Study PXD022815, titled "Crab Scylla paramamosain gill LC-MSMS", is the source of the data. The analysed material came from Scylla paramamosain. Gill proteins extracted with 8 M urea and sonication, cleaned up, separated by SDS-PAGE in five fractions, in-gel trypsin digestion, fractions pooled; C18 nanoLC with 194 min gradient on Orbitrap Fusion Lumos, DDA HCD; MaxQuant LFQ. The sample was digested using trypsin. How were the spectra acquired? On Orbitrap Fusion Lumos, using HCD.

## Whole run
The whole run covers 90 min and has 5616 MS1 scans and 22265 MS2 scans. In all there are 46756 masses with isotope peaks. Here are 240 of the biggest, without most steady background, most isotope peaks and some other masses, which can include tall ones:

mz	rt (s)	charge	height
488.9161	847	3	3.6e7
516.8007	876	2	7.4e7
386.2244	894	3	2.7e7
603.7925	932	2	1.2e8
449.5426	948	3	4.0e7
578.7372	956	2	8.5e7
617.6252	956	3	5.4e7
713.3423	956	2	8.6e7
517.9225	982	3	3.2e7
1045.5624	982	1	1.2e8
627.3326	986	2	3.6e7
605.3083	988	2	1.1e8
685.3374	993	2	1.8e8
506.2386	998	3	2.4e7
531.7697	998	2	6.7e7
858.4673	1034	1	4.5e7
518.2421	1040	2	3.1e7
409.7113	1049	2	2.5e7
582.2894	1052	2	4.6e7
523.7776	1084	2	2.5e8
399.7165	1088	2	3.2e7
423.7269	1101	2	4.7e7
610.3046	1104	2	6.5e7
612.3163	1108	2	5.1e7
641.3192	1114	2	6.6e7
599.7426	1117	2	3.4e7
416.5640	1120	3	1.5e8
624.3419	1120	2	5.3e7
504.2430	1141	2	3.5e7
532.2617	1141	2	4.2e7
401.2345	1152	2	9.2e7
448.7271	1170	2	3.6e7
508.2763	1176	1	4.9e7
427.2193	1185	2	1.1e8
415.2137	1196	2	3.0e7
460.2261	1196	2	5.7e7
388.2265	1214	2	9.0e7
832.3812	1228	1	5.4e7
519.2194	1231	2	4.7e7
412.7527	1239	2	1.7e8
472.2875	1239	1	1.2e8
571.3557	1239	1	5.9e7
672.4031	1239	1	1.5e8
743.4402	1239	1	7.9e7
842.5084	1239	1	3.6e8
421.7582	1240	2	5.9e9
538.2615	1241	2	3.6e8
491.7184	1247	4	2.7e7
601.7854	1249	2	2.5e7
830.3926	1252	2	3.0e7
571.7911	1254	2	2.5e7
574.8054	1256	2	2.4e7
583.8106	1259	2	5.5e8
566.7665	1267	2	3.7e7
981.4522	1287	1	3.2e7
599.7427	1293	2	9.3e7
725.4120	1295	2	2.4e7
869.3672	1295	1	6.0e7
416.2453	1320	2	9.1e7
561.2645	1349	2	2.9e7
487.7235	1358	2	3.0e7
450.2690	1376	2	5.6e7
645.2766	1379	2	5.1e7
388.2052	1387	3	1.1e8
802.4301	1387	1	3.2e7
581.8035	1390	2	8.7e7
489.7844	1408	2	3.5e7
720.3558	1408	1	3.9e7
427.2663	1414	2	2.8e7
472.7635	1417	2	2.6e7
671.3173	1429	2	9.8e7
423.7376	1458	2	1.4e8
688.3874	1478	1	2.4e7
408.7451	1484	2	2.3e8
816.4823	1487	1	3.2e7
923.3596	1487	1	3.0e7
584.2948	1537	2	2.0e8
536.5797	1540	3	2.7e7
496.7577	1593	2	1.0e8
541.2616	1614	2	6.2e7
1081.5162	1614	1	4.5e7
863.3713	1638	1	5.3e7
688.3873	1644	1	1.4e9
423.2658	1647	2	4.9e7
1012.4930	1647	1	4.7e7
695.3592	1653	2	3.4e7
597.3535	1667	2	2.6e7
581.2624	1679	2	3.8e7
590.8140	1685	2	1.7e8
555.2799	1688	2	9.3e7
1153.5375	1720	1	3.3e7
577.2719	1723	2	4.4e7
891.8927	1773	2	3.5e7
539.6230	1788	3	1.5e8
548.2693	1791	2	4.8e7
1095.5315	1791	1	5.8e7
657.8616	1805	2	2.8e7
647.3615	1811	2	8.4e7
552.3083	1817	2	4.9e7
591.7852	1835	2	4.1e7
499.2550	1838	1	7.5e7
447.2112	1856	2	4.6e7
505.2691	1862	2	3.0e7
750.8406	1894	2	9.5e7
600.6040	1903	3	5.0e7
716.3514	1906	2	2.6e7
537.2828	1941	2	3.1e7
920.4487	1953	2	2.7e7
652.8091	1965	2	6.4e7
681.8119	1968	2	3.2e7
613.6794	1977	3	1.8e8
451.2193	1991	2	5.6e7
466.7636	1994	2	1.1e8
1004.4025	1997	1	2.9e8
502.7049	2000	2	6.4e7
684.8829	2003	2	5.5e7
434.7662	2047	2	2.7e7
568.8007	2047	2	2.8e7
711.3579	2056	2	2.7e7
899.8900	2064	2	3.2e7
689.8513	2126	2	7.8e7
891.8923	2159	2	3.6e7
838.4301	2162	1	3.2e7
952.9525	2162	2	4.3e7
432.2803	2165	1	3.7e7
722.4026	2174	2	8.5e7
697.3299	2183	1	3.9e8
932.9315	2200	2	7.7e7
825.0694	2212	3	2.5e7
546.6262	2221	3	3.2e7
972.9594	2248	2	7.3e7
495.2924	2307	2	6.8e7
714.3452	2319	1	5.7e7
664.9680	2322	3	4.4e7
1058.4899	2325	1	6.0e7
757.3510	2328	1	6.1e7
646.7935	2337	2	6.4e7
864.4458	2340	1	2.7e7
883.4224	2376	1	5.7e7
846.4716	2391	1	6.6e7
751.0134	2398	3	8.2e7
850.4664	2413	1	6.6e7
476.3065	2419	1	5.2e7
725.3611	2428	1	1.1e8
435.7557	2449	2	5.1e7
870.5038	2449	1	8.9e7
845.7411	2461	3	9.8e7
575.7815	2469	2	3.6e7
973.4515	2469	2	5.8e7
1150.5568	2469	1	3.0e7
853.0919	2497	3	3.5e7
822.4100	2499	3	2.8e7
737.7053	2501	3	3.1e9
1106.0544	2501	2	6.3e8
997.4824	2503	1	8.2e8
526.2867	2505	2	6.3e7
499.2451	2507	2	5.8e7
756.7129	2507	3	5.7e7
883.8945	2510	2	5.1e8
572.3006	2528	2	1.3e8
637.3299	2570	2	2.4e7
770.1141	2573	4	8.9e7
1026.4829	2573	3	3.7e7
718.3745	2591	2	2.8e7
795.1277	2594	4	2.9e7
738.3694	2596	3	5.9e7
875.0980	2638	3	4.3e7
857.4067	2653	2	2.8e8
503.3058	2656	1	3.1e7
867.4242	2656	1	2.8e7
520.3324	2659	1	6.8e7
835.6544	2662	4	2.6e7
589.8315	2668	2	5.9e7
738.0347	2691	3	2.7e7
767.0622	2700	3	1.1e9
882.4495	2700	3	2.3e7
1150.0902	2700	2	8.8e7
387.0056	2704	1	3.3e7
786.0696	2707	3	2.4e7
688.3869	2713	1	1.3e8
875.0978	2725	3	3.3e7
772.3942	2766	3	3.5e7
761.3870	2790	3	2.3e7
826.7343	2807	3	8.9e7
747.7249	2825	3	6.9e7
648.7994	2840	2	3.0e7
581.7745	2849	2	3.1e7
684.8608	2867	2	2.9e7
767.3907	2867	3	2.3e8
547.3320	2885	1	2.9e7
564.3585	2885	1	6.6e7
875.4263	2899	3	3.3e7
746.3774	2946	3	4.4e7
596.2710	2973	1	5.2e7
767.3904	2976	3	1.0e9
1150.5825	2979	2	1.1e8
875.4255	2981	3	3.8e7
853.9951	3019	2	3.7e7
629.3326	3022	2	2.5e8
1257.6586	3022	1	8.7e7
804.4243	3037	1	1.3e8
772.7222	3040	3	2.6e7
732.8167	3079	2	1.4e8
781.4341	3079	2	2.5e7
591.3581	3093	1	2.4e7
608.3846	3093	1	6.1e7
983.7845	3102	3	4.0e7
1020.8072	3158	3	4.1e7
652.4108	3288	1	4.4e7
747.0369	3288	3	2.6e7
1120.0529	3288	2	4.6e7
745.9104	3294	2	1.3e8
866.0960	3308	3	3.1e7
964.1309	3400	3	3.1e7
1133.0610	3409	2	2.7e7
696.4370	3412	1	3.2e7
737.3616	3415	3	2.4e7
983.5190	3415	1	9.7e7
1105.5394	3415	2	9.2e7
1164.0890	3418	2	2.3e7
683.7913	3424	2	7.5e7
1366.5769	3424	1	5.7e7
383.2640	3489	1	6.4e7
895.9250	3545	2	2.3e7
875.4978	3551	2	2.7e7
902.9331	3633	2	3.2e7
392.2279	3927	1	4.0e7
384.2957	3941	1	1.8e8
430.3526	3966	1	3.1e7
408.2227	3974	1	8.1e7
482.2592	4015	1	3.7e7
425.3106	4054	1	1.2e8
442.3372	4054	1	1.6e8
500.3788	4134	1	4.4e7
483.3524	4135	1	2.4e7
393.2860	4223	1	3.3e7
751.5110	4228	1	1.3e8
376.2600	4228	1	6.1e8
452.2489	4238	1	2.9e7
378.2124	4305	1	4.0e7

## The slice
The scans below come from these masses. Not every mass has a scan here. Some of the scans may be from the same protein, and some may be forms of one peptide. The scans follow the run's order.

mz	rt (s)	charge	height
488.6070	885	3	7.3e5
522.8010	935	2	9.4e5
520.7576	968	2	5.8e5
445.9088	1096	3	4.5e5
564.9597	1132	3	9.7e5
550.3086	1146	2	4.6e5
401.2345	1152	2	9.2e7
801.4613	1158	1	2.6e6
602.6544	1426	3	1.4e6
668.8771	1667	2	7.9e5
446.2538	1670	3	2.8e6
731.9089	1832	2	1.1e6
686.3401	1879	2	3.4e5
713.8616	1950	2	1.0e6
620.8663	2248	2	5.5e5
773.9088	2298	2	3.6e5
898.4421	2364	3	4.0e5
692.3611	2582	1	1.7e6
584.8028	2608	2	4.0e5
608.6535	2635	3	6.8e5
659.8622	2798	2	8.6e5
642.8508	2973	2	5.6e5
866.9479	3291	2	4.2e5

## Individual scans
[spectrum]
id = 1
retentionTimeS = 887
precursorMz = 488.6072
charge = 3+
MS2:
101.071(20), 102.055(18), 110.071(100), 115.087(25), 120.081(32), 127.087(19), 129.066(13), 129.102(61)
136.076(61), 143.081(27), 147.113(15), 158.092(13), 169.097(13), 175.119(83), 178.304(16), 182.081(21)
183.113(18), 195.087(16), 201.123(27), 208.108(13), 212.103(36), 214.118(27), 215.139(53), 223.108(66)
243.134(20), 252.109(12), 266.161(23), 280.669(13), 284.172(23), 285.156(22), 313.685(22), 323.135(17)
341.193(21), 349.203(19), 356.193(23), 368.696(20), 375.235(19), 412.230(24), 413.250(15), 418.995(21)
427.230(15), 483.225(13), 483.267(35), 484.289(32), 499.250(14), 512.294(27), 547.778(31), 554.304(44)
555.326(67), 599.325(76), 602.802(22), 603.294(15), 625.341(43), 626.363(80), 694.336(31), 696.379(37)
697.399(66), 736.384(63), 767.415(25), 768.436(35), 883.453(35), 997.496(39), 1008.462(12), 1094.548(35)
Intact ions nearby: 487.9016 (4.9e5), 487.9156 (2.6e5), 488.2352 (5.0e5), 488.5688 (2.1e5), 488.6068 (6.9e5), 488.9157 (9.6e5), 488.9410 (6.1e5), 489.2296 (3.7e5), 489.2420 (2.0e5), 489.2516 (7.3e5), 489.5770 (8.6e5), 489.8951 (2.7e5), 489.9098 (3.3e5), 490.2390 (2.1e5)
Ion assignments: 147.113: y1 +K; 284.172: y2 +H; 341.193: y3 +G; 412.230: y4 +A; 483.267: y5 +A; 554.304: y6 +A; 625.341: y7 +A; 696.379: y8 +A; 767.415: y9 +A; 413.250: b5; 484.289: b6 +A; 555.326: b7 +A; 626.363: b8 +A; 313.685: b8(2+); 697.399: b9 +A; 349.203: b9(2+); 768.436: b10 +A; 129.102: y1-18; 266.161: y2-18; 183.113: b2-17; 127.087: b3-18(2+); 214.118: int. AAA; 285.156: int. AAAA; 110.071: imm(H)
Suggested sequence: KAAAAAAAAAAAAAAGHK
How sure: near certain, 99%

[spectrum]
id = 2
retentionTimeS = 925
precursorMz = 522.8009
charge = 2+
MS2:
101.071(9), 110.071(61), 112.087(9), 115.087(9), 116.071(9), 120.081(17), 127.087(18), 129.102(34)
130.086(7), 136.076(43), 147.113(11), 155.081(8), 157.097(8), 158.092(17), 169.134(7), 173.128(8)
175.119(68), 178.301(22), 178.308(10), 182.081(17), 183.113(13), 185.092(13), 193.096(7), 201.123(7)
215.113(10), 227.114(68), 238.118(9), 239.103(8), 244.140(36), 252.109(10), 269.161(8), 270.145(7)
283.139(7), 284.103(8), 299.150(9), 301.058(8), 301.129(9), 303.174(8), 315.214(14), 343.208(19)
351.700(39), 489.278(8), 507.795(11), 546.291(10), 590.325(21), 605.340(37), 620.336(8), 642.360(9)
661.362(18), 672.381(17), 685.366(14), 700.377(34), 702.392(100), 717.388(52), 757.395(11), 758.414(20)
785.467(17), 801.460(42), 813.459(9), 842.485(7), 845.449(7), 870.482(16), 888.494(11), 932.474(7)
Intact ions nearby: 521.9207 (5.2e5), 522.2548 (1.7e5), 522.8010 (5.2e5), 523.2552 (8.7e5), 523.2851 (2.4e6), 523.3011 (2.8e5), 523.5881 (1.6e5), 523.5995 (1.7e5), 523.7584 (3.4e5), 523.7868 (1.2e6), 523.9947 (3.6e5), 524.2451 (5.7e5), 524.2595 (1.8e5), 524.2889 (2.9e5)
Ion assignments: 175.119: y1 +R; 605.340: y5; 303.174: y5(2+); 702.392: y6 +P; 351.700: y6(2+); 801.460: y7 +V; 244.140: b2 +SR; 343.208: b3 +V; 269.161: b5(2+) +PP; 700.377: b6 +Y; 813.459: b7 +L; 870.482: b8 +G; 158.092: y1-17; 215.113: y2-17; 685.366: y6-17; 227.114: b2-17; 315.214: a3; 672.381: a6; 785.467: a7; 842.485: a8; 112.087: imm(R-17); 136.076: imm(Y)
Suggested sequence: SRVPPYLGR
How sure: near certain, 99%

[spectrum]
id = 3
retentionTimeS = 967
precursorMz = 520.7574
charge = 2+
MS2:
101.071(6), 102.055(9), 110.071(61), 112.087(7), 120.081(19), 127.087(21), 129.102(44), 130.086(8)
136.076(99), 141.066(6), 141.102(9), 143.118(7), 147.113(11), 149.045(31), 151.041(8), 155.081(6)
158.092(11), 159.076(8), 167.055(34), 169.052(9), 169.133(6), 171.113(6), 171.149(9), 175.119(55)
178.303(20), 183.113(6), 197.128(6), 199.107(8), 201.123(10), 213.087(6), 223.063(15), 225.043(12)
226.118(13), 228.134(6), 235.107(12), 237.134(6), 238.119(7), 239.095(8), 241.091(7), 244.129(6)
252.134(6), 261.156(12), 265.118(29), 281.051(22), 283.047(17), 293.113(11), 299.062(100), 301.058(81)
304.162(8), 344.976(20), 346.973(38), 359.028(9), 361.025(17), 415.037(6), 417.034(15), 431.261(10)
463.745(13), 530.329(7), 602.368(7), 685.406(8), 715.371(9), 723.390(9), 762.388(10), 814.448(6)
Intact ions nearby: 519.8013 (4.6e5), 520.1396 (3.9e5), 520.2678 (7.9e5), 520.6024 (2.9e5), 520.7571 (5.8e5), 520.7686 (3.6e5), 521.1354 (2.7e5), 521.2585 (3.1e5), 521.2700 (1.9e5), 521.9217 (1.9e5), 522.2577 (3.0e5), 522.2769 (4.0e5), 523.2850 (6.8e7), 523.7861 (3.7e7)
Ion assignments: 147.113: y1 +K; 261.156: y2 +N; 431.261: y4 +GL; 530.329: y5 +V; 293.113: b2 +YE; 129.102: y1-18; 130.086: y1-17; 244.129: y2-17; 265.118: a2; 102.055: imm(E); 136.076: imm(Y)
Suggested sequence: YEM(+15.99)AVGLNK
How sure: likely, 80%

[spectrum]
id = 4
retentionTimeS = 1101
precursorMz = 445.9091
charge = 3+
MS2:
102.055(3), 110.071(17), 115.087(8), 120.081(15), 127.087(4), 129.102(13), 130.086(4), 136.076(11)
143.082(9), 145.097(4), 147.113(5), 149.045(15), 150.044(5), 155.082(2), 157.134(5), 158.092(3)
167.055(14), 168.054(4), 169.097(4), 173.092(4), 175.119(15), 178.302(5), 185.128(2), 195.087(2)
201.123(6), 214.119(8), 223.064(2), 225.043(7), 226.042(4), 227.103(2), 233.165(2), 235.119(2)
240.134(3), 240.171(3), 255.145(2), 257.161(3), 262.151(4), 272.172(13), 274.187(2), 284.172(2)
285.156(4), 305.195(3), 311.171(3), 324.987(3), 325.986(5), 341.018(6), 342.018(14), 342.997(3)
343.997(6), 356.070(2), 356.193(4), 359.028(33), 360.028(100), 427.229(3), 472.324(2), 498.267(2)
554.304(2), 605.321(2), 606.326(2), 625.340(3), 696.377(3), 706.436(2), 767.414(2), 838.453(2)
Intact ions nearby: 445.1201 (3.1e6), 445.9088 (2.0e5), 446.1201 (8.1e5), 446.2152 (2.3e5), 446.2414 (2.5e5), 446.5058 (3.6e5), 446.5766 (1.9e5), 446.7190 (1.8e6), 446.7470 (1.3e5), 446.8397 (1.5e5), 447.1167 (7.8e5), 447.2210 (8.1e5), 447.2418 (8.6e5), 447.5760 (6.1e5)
Compared with scan 1, the neutral mass is about 128.09 Da lighter. Shared peaks include scan 1's y1, y2, y6, y7, y8 and y9. Shifted by that mass: that scan's b5 to 285.156 (b4 here), b6 to 356.193 (b5 here), b7 to 427.229 (b6 here), b8 to 498.267 (b7 here).
Ion assignments: 147.113: y1 +K; 284.172: y2 +H; 554.304: y6; 625.340: y7 +A; 696.377: y8 +A; 767.414: y9 +A; 838.453: y10 +A; 143.082: b2 +AA; 214.119: b3 +A; 285.156: b4 +A; 356.193: b5 +A; 427.229: b6 +A; 498.267: b7 +A; 129.102: y1-18; 130.086: y1-17; 115.087: a2; 257.161: a4; 110.071: imm(H)
Suggested sequence: AAAAAAAAAAAAAAGHK
How sure: near certain, 99%

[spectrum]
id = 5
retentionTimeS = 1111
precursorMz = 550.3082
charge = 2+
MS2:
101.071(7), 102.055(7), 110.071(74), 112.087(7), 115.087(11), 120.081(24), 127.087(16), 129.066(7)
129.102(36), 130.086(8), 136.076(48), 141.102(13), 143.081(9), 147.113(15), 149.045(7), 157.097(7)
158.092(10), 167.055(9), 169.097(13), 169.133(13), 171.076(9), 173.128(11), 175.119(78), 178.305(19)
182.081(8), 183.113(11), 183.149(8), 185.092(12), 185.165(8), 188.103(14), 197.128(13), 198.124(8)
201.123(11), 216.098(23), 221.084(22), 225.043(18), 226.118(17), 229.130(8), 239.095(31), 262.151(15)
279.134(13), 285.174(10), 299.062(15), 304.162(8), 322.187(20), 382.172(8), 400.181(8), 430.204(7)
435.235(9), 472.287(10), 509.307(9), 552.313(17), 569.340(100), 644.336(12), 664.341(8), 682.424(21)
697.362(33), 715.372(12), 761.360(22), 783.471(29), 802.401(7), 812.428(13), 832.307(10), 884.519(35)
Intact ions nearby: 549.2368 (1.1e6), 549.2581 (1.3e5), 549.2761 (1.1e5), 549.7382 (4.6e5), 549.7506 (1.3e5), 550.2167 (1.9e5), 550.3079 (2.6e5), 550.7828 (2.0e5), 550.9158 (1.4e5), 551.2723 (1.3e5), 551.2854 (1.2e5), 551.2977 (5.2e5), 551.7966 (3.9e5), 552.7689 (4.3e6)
Ion assignments: 175.119: y1 +R; 472.287: y4 +PTV; 569.340: y5 +P; 285.174: y5(2+); 682.424: y6 +L; 783.471: y7 +T; 884.519: y8 +T; 216.098: b2 +NT; 158.092: y1-17; 552.313: y5-17; 400.181: b4-18; 188.103: a2; 112.087: imm(R-17)
Suggested sequence: NTTTLPPTVR
How sure: near certain, 99%

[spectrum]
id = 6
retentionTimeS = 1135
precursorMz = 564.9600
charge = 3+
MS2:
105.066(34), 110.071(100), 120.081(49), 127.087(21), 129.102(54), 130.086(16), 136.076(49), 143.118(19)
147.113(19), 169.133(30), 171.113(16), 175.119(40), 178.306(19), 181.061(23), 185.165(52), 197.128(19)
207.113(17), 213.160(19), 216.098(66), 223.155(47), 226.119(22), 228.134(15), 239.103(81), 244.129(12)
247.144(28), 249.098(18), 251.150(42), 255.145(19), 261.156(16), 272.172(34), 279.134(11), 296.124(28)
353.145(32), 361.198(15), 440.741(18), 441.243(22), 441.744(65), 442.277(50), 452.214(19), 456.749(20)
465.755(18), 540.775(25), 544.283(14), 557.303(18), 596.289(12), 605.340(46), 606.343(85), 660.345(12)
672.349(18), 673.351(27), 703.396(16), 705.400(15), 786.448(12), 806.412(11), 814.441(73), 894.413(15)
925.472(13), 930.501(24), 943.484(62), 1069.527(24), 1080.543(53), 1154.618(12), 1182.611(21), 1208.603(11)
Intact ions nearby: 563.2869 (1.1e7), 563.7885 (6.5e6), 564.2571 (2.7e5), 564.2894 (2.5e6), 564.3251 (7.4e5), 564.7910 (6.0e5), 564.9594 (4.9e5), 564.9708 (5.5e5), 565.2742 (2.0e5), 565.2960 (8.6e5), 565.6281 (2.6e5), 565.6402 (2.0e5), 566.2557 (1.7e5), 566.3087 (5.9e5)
Ion assignments: 175.119: y1 +R; 272.172: y2 +P; 442.277: y4 +AV; 557.303: y5 +D; 814.441: y8 +GSL; 943.484: y9 +E; 1080.543: y10 +H; 540.775: y10(2+); 1208.603: y11 +Q; 216.098: b2 +SQ; 255.145: y2-17; 925.472: y9-18; 596.289: y11-17(2+); 110.071: imm(H)
Suggested sequence: SQVAVQHEGSLDAVPR
How sure: near certain, 99%

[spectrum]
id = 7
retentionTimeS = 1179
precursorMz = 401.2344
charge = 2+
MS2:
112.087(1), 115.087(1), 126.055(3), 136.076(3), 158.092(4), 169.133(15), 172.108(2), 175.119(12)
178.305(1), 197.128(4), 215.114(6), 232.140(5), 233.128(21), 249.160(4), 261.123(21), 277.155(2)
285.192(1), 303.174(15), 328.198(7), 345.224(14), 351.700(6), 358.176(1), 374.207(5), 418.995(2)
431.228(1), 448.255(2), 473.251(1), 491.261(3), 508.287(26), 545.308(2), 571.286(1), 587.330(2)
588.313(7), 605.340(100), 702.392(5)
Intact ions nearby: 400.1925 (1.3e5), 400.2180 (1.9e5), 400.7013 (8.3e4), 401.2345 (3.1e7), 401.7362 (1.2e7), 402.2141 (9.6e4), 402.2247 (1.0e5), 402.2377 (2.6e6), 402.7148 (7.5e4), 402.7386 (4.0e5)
Against scan 2, this peptide measures about 243.13 Da lighter. Recurring here: scan 2's y1, y5, y5(2+), y6 and y6(2+).
Ion assignments: 175.119: y1 +R; 232.140: y2 +G; 345.224: y3 +L; 508.287: y4 +Y; 605.340: y5 +P; 303.174: y5(2+); 702.392: y6 +P; 351.700: y6(2+); 197.128: b2 +VP; 158.092: y1-17; 215.114: y2-17; 328.198: y3-17; 491.261: y4-17; 588.313: y5-17; 169.133: a2; 233.128: int. PY-28; 249.160: int. YL-28; 261.123: int. PY; 277.155: int. YL; 358.176: int. PPY; 374.207: int. PYL; 431.228: int. PYLG; 112.087: imm(R-17); 136.076: imm(Y)
Suggested sequence: VPPYLGR
How sure: near certain, 99%

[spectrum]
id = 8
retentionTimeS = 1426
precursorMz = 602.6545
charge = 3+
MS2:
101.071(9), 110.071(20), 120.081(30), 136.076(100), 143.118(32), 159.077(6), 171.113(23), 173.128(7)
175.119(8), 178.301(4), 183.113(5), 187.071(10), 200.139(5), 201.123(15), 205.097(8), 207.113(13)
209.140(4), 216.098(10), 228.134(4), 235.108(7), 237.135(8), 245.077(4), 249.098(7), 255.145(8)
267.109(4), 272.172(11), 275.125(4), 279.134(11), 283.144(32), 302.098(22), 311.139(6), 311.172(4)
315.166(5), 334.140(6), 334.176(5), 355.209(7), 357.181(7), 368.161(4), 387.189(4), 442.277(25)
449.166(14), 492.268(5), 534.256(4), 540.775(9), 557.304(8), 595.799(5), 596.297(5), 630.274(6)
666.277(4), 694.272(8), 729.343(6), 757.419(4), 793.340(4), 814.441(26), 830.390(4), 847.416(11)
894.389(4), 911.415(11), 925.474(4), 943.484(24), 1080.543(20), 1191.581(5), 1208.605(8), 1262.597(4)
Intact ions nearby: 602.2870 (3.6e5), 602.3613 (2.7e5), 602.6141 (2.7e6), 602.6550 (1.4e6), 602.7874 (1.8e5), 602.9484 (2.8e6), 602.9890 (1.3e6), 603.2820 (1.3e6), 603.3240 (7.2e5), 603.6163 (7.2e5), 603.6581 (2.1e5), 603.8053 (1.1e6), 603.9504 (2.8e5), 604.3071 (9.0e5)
Against scan 6, this peptide measures about 113.08 Da heavier. Shared peaks include that scan's y2, y4, y5, y8, y9, y10, y10(2+) and y11.
Ion assignments: 175.119: y1 +R; 272.172: y2 +P; 442.277: y4 +AV; 557.304: y5 +D; 757.419: y7 +SL; 814.441: y8 +G; 943.484: y9 +E; 1080.543: y10 +H; 540.775: y10(2+); 1208.605: y11 +Q; 201.123: b2 +LS; 255.145: y2-17; 925.474: y9-18; 1191.581: y11-17; 595.799: y11-18(2+); 596.297: y11-17(2+); 183.113: b2-18; 311.172: b3-18; 173.128: a2; 315.166: int. SQV; 387.189: int. EGSL; 101.071: imm(Q); 110.071: imm(H)
Suggested sequence: LSQVAVQHEGSLDAVPR
How sure: near certain, 99%

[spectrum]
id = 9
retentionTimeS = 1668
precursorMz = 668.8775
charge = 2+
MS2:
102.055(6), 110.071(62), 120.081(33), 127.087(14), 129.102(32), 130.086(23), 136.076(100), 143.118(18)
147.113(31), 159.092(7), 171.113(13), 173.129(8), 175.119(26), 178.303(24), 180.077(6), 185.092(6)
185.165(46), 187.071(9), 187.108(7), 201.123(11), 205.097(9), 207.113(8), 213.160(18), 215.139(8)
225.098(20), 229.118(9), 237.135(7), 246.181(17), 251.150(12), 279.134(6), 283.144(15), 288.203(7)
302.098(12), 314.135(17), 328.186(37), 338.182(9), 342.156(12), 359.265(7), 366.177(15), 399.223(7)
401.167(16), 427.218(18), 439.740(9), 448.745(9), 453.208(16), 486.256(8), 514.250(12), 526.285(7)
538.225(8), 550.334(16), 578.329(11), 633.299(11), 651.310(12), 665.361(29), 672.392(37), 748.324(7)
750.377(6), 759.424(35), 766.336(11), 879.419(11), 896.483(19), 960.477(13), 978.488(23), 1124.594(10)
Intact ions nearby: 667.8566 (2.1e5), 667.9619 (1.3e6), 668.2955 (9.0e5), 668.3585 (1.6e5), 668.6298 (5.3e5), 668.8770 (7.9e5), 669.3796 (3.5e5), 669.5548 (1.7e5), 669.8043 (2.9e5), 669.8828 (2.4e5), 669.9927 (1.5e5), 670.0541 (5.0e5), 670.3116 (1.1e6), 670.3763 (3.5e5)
Ion assignments: 147.113: y1 +K; 246.181: y2 +V; 359.265: y3 +I; 672.392: y6 +PSE; 759.424: y7 +S; 896.483: y8 +H; 448.745: y8(2+); 1124.594: y10 +DL; 213.160: b2 +VI; 328.186: b3 +D; 578.329: b5 +LH; 665.361: b6 +S; 978.488: b9 +PSE; 129.102: y1-18; 130.086: y1-17; 439.740: y8-18(2+); 960.477: b9-18; 185.165: a2; 550.334: a5; 185.092: int. SP; 201.123: int. ID-28; 225.098: int. HS; 229.118: int. ID; 251.150: int. LH; 314.135: int. PSE; 338.182: int. LHS; 366.177: int. DLH; 401.167: int. SPSE; 427.218: int. PSEI; 453.208: int. DLHS; 526.285: int. PSEIV; 102.055: imm(E); 110.071: imm(H)
Suggested sequence: VIDLHSPSEIVK
How sure: near certain, 99%

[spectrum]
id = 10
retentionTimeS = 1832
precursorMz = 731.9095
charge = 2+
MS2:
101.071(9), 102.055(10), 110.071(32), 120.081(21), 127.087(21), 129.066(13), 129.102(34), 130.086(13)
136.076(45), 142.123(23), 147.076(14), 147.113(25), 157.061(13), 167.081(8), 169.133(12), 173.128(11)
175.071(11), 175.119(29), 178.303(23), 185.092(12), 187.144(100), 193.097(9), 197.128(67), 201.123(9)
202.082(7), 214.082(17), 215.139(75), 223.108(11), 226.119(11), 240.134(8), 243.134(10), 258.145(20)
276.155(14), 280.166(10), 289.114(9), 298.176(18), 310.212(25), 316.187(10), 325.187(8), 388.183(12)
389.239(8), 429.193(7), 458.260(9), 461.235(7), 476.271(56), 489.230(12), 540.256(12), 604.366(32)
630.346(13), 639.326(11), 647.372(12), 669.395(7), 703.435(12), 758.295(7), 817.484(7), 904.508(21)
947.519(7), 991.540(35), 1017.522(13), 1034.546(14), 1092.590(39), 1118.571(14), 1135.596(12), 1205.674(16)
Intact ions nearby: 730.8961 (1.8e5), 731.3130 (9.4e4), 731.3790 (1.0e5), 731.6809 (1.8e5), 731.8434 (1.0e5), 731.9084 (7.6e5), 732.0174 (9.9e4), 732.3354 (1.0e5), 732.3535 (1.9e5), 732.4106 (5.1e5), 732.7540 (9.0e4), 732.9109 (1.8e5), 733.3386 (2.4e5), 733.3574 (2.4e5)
Ion assignments: none
Suggested sequence: not identified

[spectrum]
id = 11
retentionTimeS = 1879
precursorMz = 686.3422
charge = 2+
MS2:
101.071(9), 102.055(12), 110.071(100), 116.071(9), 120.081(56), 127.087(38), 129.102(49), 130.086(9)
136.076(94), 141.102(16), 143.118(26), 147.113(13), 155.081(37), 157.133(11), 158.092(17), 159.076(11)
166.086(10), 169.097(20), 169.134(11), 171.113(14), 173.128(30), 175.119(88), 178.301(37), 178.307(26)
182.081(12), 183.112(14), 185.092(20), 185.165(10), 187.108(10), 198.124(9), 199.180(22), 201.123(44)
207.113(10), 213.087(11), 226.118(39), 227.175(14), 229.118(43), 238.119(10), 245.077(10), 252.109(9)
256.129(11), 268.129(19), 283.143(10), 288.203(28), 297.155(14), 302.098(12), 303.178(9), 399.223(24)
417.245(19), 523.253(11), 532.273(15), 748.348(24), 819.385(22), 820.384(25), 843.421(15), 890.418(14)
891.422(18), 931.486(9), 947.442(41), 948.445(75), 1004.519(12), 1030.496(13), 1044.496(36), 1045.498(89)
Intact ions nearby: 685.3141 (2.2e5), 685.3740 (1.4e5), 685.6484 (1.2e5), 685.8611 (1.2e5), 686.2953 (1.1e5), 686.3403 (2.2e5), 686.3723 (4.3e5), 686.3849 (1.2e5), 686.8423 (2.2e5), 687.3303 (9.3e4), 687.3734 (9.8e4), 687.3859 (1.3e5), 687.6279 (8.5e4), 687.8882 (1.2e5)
Ion assignments: 175.119: y1 +R; 288.203: y2 +L; 417.245: y3 +E; 532.273: y4 +D; 748.348: y6 +SE; 819.385: y7 +A; 890.418: y8 +A; 947.442: y9 +G; 1044.496: y10 +P; 229.118: b2 +ID; 158.092: y1-17; 201.123: a2; 226.118: int. PGA; 297.155: int. PGAA; 102.055: imm(E)
Suggested sequence: IDVPGAASEDELR
How sure: near certain, 99%

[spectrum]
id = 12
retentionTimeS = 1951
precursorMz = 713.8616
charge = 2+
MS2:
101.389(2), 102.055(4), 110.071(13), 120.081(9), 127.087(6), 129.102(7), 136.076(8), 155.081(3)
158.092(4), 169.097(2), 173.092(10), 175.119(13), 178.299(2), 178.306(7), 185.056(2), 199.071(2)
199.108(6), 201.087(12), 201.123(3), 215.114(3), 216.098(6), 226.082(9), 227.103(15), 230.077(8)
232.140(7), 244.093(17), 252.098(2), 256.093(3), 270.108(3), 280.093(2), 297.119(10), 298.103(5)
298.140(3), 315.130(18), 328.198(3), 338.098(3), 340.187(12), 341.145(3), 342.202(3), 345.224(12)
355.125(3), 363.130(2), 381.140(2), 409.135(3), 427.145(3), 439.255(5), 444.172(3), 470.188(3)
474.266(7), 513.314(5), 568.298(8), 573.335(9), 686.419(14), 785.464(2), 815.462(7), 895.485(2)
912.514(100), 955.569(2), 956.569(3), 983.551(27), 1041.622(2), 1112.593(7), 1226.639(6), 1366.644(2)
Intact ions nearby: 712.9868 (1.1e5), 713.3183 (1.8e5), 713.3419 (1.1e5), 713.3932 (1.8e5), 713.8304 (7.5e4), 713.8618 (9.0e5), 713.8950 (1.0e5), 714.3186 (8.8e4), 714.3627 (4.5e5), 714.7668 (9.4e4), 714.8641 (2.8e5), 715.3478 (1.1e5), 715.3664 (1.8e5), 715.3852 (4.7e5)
Ion assignments: 175.119: y1 +R; 232.140: y2 +G; 345.224: y3 +I; 474.266: y4 +E; 573.335: y5 +V; 686.419: y6 +I; 815.462: y7 +E; 912.514: y8 +P; 983.551: y9 +A; 1112.593: y10 +E; 1226.639: y11 +N; 201.087: b2 +AE; 315.130: b3 +N; 444.172: b4 +E; 158.092: y1-17; 215.114: y2-17; 328.198: y3-17; 895.485: y8-17; 297.119: b3-18; 298.103: b3-17; 427.145: b4-17; 173.092: a2; 169.097: int. AP; 199.108: int. PE-28; 216.098: int. EN-28; 226.082: int. EN-18; 227.103: int. PE; 244.093: int. EN; 298.140: int. EAP; 340.187: int. PEI; 342.202: int. EIV; 439.255: int. PEIV; 568.298: int. PEIVE; 102.055: imm(E)
Suggested sequence: AENEAPEIVEIGR
How sure: near certain, 99%

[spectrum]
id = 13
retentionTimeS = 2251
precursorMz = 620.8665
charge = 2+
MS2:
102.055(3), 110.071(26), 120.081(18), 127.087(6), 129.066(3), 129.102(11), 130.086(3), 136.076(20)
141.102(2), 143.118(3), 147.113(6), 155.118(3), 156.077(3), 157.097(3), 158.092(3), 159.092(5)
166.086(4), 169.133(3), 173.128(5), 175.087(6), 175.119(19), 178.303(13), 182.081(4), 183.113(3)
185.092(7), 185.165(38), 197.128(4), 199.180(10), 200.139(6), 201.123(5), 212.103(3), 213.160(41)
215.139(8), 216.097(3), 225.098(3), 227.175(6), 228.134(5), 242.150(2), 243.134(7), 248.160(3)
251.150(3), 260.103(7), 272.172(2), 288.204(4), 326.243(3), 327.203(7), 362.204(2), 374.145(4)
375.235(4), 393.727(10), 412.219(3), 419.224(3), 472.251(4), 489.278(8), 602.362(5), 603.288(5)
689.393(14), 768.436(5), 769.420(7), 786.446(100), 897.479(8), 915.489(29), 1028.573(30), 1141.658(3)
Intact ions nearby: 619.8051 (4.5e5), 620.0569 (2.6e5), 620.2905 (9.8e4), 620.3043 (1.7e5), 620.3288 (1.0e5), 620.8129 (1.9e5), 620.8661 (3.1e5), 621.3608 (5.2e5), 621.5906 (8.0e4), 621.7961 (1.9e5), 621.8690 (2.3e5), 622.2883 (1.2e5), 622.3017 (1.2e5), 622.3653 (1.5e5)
Ion assignments: 175.119: y1 +R; 288.204: y2 +I; 375.235: y3 +S; 489.278: y4 +N; 602.362: y5 +I; 689.393: y6 +S; 786.446: y7 +P; 393.727: y7(2+); 915.489: y8 +E; 1028.573: y9 +I; 1141.658: y10 +L; 213.160: b2 +VL; 326.243: b3 +I; 158.092: y1-17; 472.251: y4-17; 768.436: y7-18; 769.420: y7-17; 897.479: y8-18; 185.165: a2; 157.097: int. PS-28; 173.128: int. SI-28; 183.113: int. SI-18; 185.092: int. PS; 199.180: int. LI-28; 200.139: int. IN-28; 201.123: int. SI; 215.139: int. IE-28; 227.175: int. LI; 228.134: int. IN; 243.134: int. IE; 412.219: int. PSIN; 102.055: imm(E)
Suggested sequence: VLIEPSINSIR
How sure: near certain, 99%

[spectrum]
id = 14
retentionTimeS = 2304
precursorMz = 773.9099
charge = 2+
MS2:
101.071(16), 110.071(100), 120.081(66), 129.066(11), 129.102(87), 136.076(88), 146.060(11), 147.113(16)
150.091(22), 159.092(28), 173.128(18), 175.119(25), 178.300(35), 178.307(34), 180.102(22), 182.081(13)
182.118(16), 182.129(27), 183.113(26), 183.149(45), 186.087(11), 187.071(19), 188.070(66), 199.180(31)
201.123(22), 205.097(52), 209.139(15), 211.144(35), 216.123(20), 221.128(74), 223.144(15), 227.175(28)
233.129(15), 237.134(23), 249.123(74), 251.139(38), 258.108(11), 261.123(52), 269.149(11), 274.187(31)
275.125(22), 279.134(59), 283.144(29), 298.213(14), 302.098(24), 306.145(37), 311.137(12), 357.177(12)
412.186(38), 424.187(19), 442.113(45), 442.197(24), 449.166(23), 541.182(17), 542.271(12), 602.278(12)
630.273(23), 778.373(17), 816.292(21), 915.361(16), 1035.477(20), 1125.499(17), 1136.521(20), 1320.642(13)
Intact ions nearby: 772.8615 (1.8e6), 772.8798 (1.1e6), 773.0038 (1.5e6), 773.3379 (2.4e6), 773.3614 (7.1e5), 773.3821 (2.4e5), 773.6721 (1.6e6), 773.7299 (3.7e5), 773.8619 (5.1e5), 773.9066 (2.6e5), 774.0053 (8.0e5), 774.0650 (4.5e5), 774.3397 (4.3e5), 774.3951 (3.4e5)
Ion assignments: 175.119: y1 +R; 274.187: y2 +V; 778.373: y6; 1035.477: y8 +EQ; 1136.521: y9 +T; 1320.642: y11 +AI; 227.175: b2 +IL; 298.213: b3 +A; 199.180: a2; 101.071: imm(Q); 136.076: imm(Y)
Suggested sequence: ILAITEQPYEDVR
How sure: very likely, 85%

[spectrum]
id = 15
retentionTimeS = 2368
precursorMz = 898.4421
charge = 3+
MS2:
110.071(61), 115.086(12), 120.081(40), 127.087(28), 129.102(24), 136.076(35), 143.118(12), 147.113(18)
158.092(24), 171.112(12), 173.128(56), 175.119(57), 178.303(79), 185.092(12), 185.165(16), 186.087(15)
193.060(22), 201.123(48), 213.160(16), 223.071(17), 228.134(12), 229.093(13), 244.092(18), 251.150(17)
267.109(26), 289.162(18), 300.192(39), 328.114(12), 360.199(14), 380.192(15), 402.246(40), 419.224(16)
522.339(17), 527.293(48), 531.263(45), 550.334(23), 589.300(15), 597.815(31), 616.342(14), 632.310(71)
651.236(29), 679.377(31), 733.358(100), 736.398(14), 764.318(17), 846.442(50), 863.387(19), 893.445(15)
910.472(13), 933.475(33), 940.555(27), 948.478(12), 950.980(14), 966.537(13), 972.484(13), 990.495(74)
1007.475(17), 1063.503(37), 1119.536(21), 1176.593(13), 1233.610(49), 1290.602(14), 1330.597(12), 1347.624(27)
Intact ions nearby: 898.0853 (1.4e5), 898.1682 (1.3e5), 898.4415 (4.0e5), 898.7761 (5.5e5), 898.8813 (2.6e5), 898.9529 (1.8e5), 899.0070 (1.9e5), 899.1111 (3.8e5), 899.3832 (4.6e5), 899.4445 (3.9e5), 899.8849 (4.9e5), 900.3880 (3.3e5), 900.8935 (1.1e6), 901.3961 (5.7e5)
Ion assignments: 175.119: y1 +R; 289.162: y3 +GG; 360.199: y4 +A; 531.263: y6 +GN; 632.310: y7 +T; 733.358: y8 +T; 846.442: y9 +L; 933.475: y10 +S; 990.495: y11 +G; 1119.536: y12 +E; 1290.602: y14 +GN; 1347.624: y15 +G; 201.123: b2 +SI; 300.192: b3 +V; 550.334: b5 +IH; 679.377: b6 +E; 736.398: b7 +G; 948.478: b9 +PD; 1063.503: b10 +D; 1176.593: b11 +L; 1233.610: b12 +G; 158.092: y1-17; 972.484: y11-18; 1330.597: y15-17; 173.128: a2; 522.339: a5; 143.118: int. LG-28; 171.112: int. LG; 185.165: int. IV-28; 186.087: int. NA; 213.160: int. IV; 228.134: int. GLG; 229.093: int. GGN; 244.092: int. NE; 251.150: int. IH; 267.109: int. HE; 328.114: int. PDD; 380.192: int. IHE; 110.071: imm(H)
Suggested sequence: SIVIHEGPDDLGLGGNEGSLTTGNAGGR
How sure: near certain, 99%

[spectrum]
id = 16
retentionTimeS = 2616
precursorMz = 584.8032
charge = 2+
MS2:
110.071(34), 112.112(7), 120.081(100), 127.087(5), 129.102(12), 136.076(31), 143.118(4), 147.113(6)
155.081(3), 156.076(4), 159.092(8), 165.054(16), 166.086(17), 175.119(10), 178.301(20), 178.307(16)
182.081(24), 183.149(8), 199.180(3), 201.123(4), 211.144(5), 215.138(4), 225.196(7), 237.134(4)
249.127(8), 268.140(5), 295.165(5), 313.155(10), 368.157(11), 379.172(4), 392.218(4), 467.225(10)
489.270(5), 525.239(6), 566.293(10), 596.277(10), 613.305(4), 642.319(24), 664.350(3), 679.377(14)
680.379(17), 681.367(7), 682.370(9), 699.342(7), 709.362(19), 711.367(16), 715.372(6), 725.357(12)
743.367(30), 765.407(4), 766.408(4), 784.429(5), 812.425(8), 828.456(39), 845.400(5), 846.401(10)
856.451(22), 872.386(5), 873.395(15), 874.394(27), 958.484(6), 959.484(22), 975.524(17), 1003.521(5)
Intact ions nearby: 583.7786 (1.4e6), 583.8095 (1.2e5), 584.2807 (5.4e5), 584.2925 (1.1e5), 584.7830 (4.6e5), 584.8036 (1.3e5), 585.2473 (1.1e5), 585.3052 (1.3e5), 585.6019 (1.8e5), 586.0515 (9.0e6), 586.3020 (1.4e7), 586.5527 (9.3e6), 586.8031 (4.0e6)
Ion assignments: 166.086: y1 +F; 313.155: y2 +F; 642.319: b6; 743.367: b7 +T; 856.451: b8 +L; 1003.521: b9 +F; 725.357: b7-18; 715.372: a7; 828.456: a8; 975.524: a9; 120.081: imm(F)
Suggested sequence: AAVREDTLFF
How sure: toss-up, 55%

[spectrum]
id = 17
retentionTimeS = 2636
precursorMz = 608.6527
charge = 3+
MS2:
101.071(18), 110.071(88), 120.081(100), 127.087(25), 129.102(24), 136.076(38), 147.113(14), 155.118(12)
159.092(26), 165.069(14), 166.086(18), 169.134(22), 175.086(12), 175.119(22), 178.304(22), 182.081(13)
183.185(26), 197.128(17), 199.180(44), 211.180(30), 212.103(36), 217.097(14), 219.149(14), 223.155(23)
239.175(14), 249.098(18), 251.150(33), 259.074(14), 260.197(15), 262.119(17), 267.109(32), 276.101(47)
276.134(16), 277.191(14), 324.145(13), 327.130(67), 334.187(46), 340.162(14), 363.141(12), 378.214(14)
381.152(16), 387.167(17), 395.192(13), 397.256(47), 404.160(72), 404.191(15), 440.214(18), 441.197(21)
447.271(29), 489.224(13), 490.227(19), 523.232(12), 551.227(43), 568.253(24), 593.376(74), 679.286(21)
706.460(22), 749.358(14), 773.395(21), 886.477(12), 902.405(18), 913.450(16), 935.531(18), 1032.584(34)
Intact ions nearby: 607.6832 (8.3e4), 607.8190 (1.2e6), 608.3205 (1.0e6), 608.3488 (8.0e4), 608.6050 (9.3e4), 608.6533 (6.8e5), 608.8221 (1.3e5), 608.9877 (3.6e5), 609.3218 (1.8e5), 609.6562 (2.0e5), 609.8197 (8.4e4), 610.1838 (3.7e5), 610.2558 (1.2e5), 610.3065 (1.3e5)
Ion assignments: 147.113: y1 +K; 260.197: y2 +I; 397.256: y3 +H; 593.376: y5 +PV; 706.460: y6 +L; 935.531: y8 +ND; 1032.584: y9 +P; 276.101: b2 +M(+15.99)Q; 404.160: b3 +Q; 551.227: b4 +F; 679.286: b5 +Q; 129.102: y1-18; 212.103: b2-64; 259.074: b2-17; 340.162: b3-64; 523.232: a4; 327.130: int. PND; 334.187: int. PVH; 404.191: int. QQF; 440.214: int. IPND; 447.271: int. LPVH; 101.071: imm(Q); 110.071: imm(H); 120.081: imm(F)
Suggested sequence: M(+15.99)QQFQIPNDLPVHIK
How sure: near certain, 99%

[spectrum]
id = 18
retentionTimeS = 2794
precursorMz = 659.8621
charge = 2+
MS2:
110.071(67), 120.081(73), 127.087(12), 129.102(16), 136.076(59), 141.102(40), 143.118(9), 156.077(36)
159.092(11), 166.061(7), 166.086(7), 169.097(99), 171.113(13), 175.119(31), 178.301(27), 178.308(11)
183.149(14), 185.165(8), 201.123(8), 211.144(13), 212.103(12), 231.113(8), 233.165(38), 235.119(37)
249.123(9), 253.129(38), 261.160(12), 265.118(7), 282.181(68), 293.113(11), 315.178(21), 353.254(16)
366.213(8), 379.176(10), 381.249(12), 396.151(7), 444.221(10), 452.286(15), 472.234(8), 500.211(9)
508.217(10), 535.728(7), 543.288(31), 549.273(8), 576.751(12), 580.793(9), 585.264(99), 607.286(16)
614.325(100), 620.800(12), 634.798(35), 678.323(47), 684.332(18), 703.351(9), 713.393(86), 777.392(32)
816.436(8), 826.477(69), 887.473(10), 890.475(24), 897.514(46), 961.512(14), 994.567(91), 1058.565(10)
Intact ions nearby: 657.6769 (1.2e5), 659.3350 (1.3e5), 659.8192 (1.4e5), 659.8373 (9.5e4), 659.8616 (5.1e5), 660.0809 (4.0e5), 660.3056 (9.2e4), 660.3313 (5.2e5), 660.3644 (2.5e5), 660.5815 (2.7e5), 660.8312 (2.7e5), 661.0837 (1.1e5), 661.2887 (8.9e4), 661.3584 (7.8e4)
Ion assignments: 175.119: y1 +R; 379.176: y3 +GM(+15.99); 508.217: y4 +E; 607.286: y5 +V; 678.323: y6 +A; 777.392: y7 +V; 890.475: y8 +L; 961.512: y9 +A; 1058.565: y10 +P; 261.160: b2 +FL; 315.178: y3-64; 444.221: y4-64; 543.288: y5-64; 614.325: y6-64; 713.393: y7-64; 826.477: y8-64; 897.514: y9-64; 994.567: y10-64; 233.165: a2; 120.081: imm(F)
Suggested sequence: FLPALVAVEGM(+15.99)R
How sure: near certain, 99%

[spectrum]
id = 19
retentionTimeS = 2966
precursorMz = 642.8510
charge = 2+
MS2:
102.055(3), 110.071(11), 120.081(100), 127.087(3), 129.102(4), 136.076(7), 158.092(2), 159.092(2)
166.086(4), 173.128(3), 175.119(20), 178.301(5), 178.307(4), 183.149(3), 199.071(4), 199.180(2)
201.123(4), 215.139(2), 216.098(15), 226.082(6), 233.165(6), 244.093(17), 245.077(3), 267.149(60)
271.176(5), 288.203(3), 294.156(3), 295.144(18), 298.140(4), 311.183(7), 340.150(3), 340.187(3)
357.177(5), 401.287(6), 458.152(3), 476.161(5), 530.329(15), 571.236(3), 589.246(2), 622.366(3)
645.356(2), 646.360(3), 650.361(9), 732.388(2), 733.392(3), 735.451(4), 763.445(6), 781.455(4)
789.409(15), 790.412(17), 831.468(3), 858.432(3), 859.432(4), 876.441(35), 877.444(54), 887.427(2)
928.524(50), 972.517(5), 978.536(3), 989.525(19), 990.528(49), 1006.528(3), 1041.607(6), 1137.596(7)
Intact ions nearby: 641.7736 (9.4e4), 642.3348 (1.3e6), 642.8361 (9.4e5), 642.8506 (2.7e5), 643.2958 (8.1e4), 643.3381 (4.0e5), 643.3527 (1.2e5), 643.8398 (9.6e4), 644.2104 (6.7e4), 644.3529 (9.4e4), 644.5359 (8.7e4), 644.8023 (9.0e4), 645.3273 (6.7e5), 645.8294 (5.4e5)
Ion assignments: 166.086: y1 +F; 831.468: y7; 928.524: y8 +P; 1041.607: y9 +L; 244.093: b2 +NE; 357.177: b3 +L; 1006.528: b9; 226.082: b2-18; 340.150: b3-17; 216.098: a2; 978.536: a9; 311.183: int. PGR; 340.187: int. ELP; 650.361: int. PGRPLE; 102.055: imm(E); 120.081: imm(F)
Suggested sequence: NELPGRPLELF
How sure: very likely, 95%

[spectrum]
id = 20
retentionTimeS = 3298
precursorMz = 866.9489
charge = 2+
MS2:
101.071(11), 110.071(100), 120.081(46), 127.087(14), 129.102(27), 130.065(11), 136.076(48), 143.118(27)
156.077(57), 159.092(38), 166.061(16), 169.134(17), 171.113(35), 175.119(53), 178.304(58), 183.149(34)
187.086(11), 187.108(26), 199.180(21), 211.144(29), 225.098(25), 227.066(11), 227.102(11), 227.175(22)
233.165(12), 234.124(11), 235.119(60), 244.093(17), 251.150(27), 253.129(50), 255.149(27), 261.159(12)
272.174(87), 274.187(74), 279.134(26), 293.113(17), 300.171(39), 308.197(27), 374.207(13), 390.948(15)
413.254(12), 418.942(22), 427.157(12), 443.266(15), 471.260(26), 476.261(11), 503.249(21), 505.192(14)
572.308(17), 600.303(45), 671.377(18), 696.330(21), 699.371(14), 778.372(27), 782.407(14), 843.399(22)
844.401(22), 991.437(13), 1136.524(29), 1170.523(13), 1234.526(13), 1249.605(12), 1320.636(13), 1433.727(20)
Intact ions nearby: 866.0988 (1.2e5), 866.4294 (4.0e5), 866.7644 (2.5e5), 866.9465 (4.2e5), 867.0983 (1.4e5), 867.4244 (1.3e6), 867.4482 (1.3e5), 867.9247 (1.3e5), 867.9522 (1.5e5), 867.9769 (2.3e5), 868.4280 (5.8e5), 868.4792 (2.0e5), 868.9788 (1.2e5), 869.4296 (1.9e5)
Compared with scan 14, this peptide measures about 186.08 Da heavier. Recurring here: scan 14's y1, y2, y6, y9 and y11. Shifted by that mass: scan 14's b2 to 413.254 (b3 here).
Ion assignments: 175.119: y1 +R; 274.187: y2 +V; 778.372: y6; 1136.524: y9 +TEQ; 1249.605: y10 +I; 1320.636: y11 +A; 1433.727: y12 +L; 300.171: b2 +WI; 413.254: b3 +L; 272.174: a2; 505.192: int. PYED; 101.071: imm(Q); 136.076: imm(Y); 159.092: imm(W)
Suggested sequence: WILAITEQPYEDVR
How sure: near certain, 99%

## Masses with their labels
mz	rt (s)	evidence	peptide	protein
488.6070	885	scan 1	KAAAAAAAAAAAAAAGHK	60S ribosomal protein L36 (A0AAW0UI26)
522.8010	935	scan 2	SRVPPYLGR	Crustin antimicrobial peptide (B4XW91)
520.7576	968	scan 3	YEM(+15.99)AVGLNK (uncertain)	60S ribosomal protein L36 (A0AAW0UI26), if the peptide is right
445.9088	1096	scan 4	AAAAAAAAAAAAAAGHK	60S ribosomal protein L36 (A0AAW0UI26)
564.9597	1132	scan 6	SQVAVQHEGSLDAVPR	glutathione transferase (A0AAW0SL11)
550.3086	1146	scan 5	NTTTLPPTVR	glutathione transferase (A0AAW0SL11)
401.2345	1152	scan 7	VPPYLGR	Crustin antimicrobial peptide (B4XW91)
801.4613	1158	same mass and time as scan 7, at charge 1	VPPYLGR	Crustin antimicrobial peptide (B4XW91)
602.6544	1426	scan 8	LSQVAVQHEGSLDAVPR	glutathione transferase (A0AAW0SL11)
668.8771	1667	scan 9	VIDLHSPSEIVK	Small ribosomal subunit protein uS10 (A0AAW0SXV4)
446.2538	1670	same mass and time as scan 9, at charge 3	VIDLHSPSEIVK	Small ribosomal subunit protein uS10 (A0AAW0SXV4)
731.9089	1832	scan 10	unknown	-
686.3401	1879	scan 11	IDVPGAASEDELR	small monomeric GTPase (A0AAW0UFJ5)
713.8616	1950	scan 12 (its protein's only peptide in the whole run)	AENEAPEIVEIGR	D-aminoacyl-tRNA deacylase (A0AAW0UKK5) (rests on one peptide)
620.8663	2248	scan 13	VLIEPSINSIR	Actin-related protein 2/3 complex subunit 4 (A0AAW0UA31)
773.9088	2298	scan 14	ILAITEQPYEDVR	glutathione transferase (A0AAW0SL11)
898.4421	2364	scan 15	SIVIHEGPDDLGLGGNEGSLTTGNAGGR	Superoxide dismutase (A0AAW0UQL7)
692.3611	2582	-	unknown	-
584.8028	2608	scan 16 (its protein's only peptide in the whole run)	AAVREDTLFF (uncertain)	ATP synthase-coupling factor 6, mitochondrial (A0AAW0V307), if the peptide is right (rests on one peptide)
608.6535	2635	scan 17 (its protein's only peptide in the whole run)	M(+15.99)QQFQIPNDLPVHIK	Uncharacterized protein (A0AAW0V3E9) (rests on one peptide)
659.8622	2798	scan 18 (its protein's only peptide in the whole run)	FLPALVAVEGM(+15.99)R	N(4)-(beta-N-acetylglucosaminyl)-L-asparaginase (A0AAW0TFI1) (rests on one peptide)
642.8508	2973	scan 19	NELPGRPLELF	small monomeric GTPase (A0AAW0UFJ5)
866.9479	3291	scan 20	WILAITEQPYEDVR	glutathione transferase (A0AAW0SL11)

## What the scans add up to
- Scans 1 and 4: 2 peptides of 60S ribosomal protein L36 (O3P69_003911, A0AAW0UI26). These scans cover residues 99-116 of its 116 residues. Scan 3 may belong here too.
- Scans 2 and 7: 2 peptides of Crustin antimicrobial peptide (B4XW91). These scans cover residues 22-30 of its 111 residues.
- Scans 5, 6, 8, 14 and 20: 5 peptides of glutathione transferase (O3P69_008635, A0AAW0SL11). These scans cover residues 35-48, 141-150 and 178-194 of its 356 residues.
- Scans 11 and 19: 2 peptides of small monomeric GTPase (O3P69_004901, A0AAW0UFJ5). These scans cover residues 131-143 and 161-171 of its 193 residues.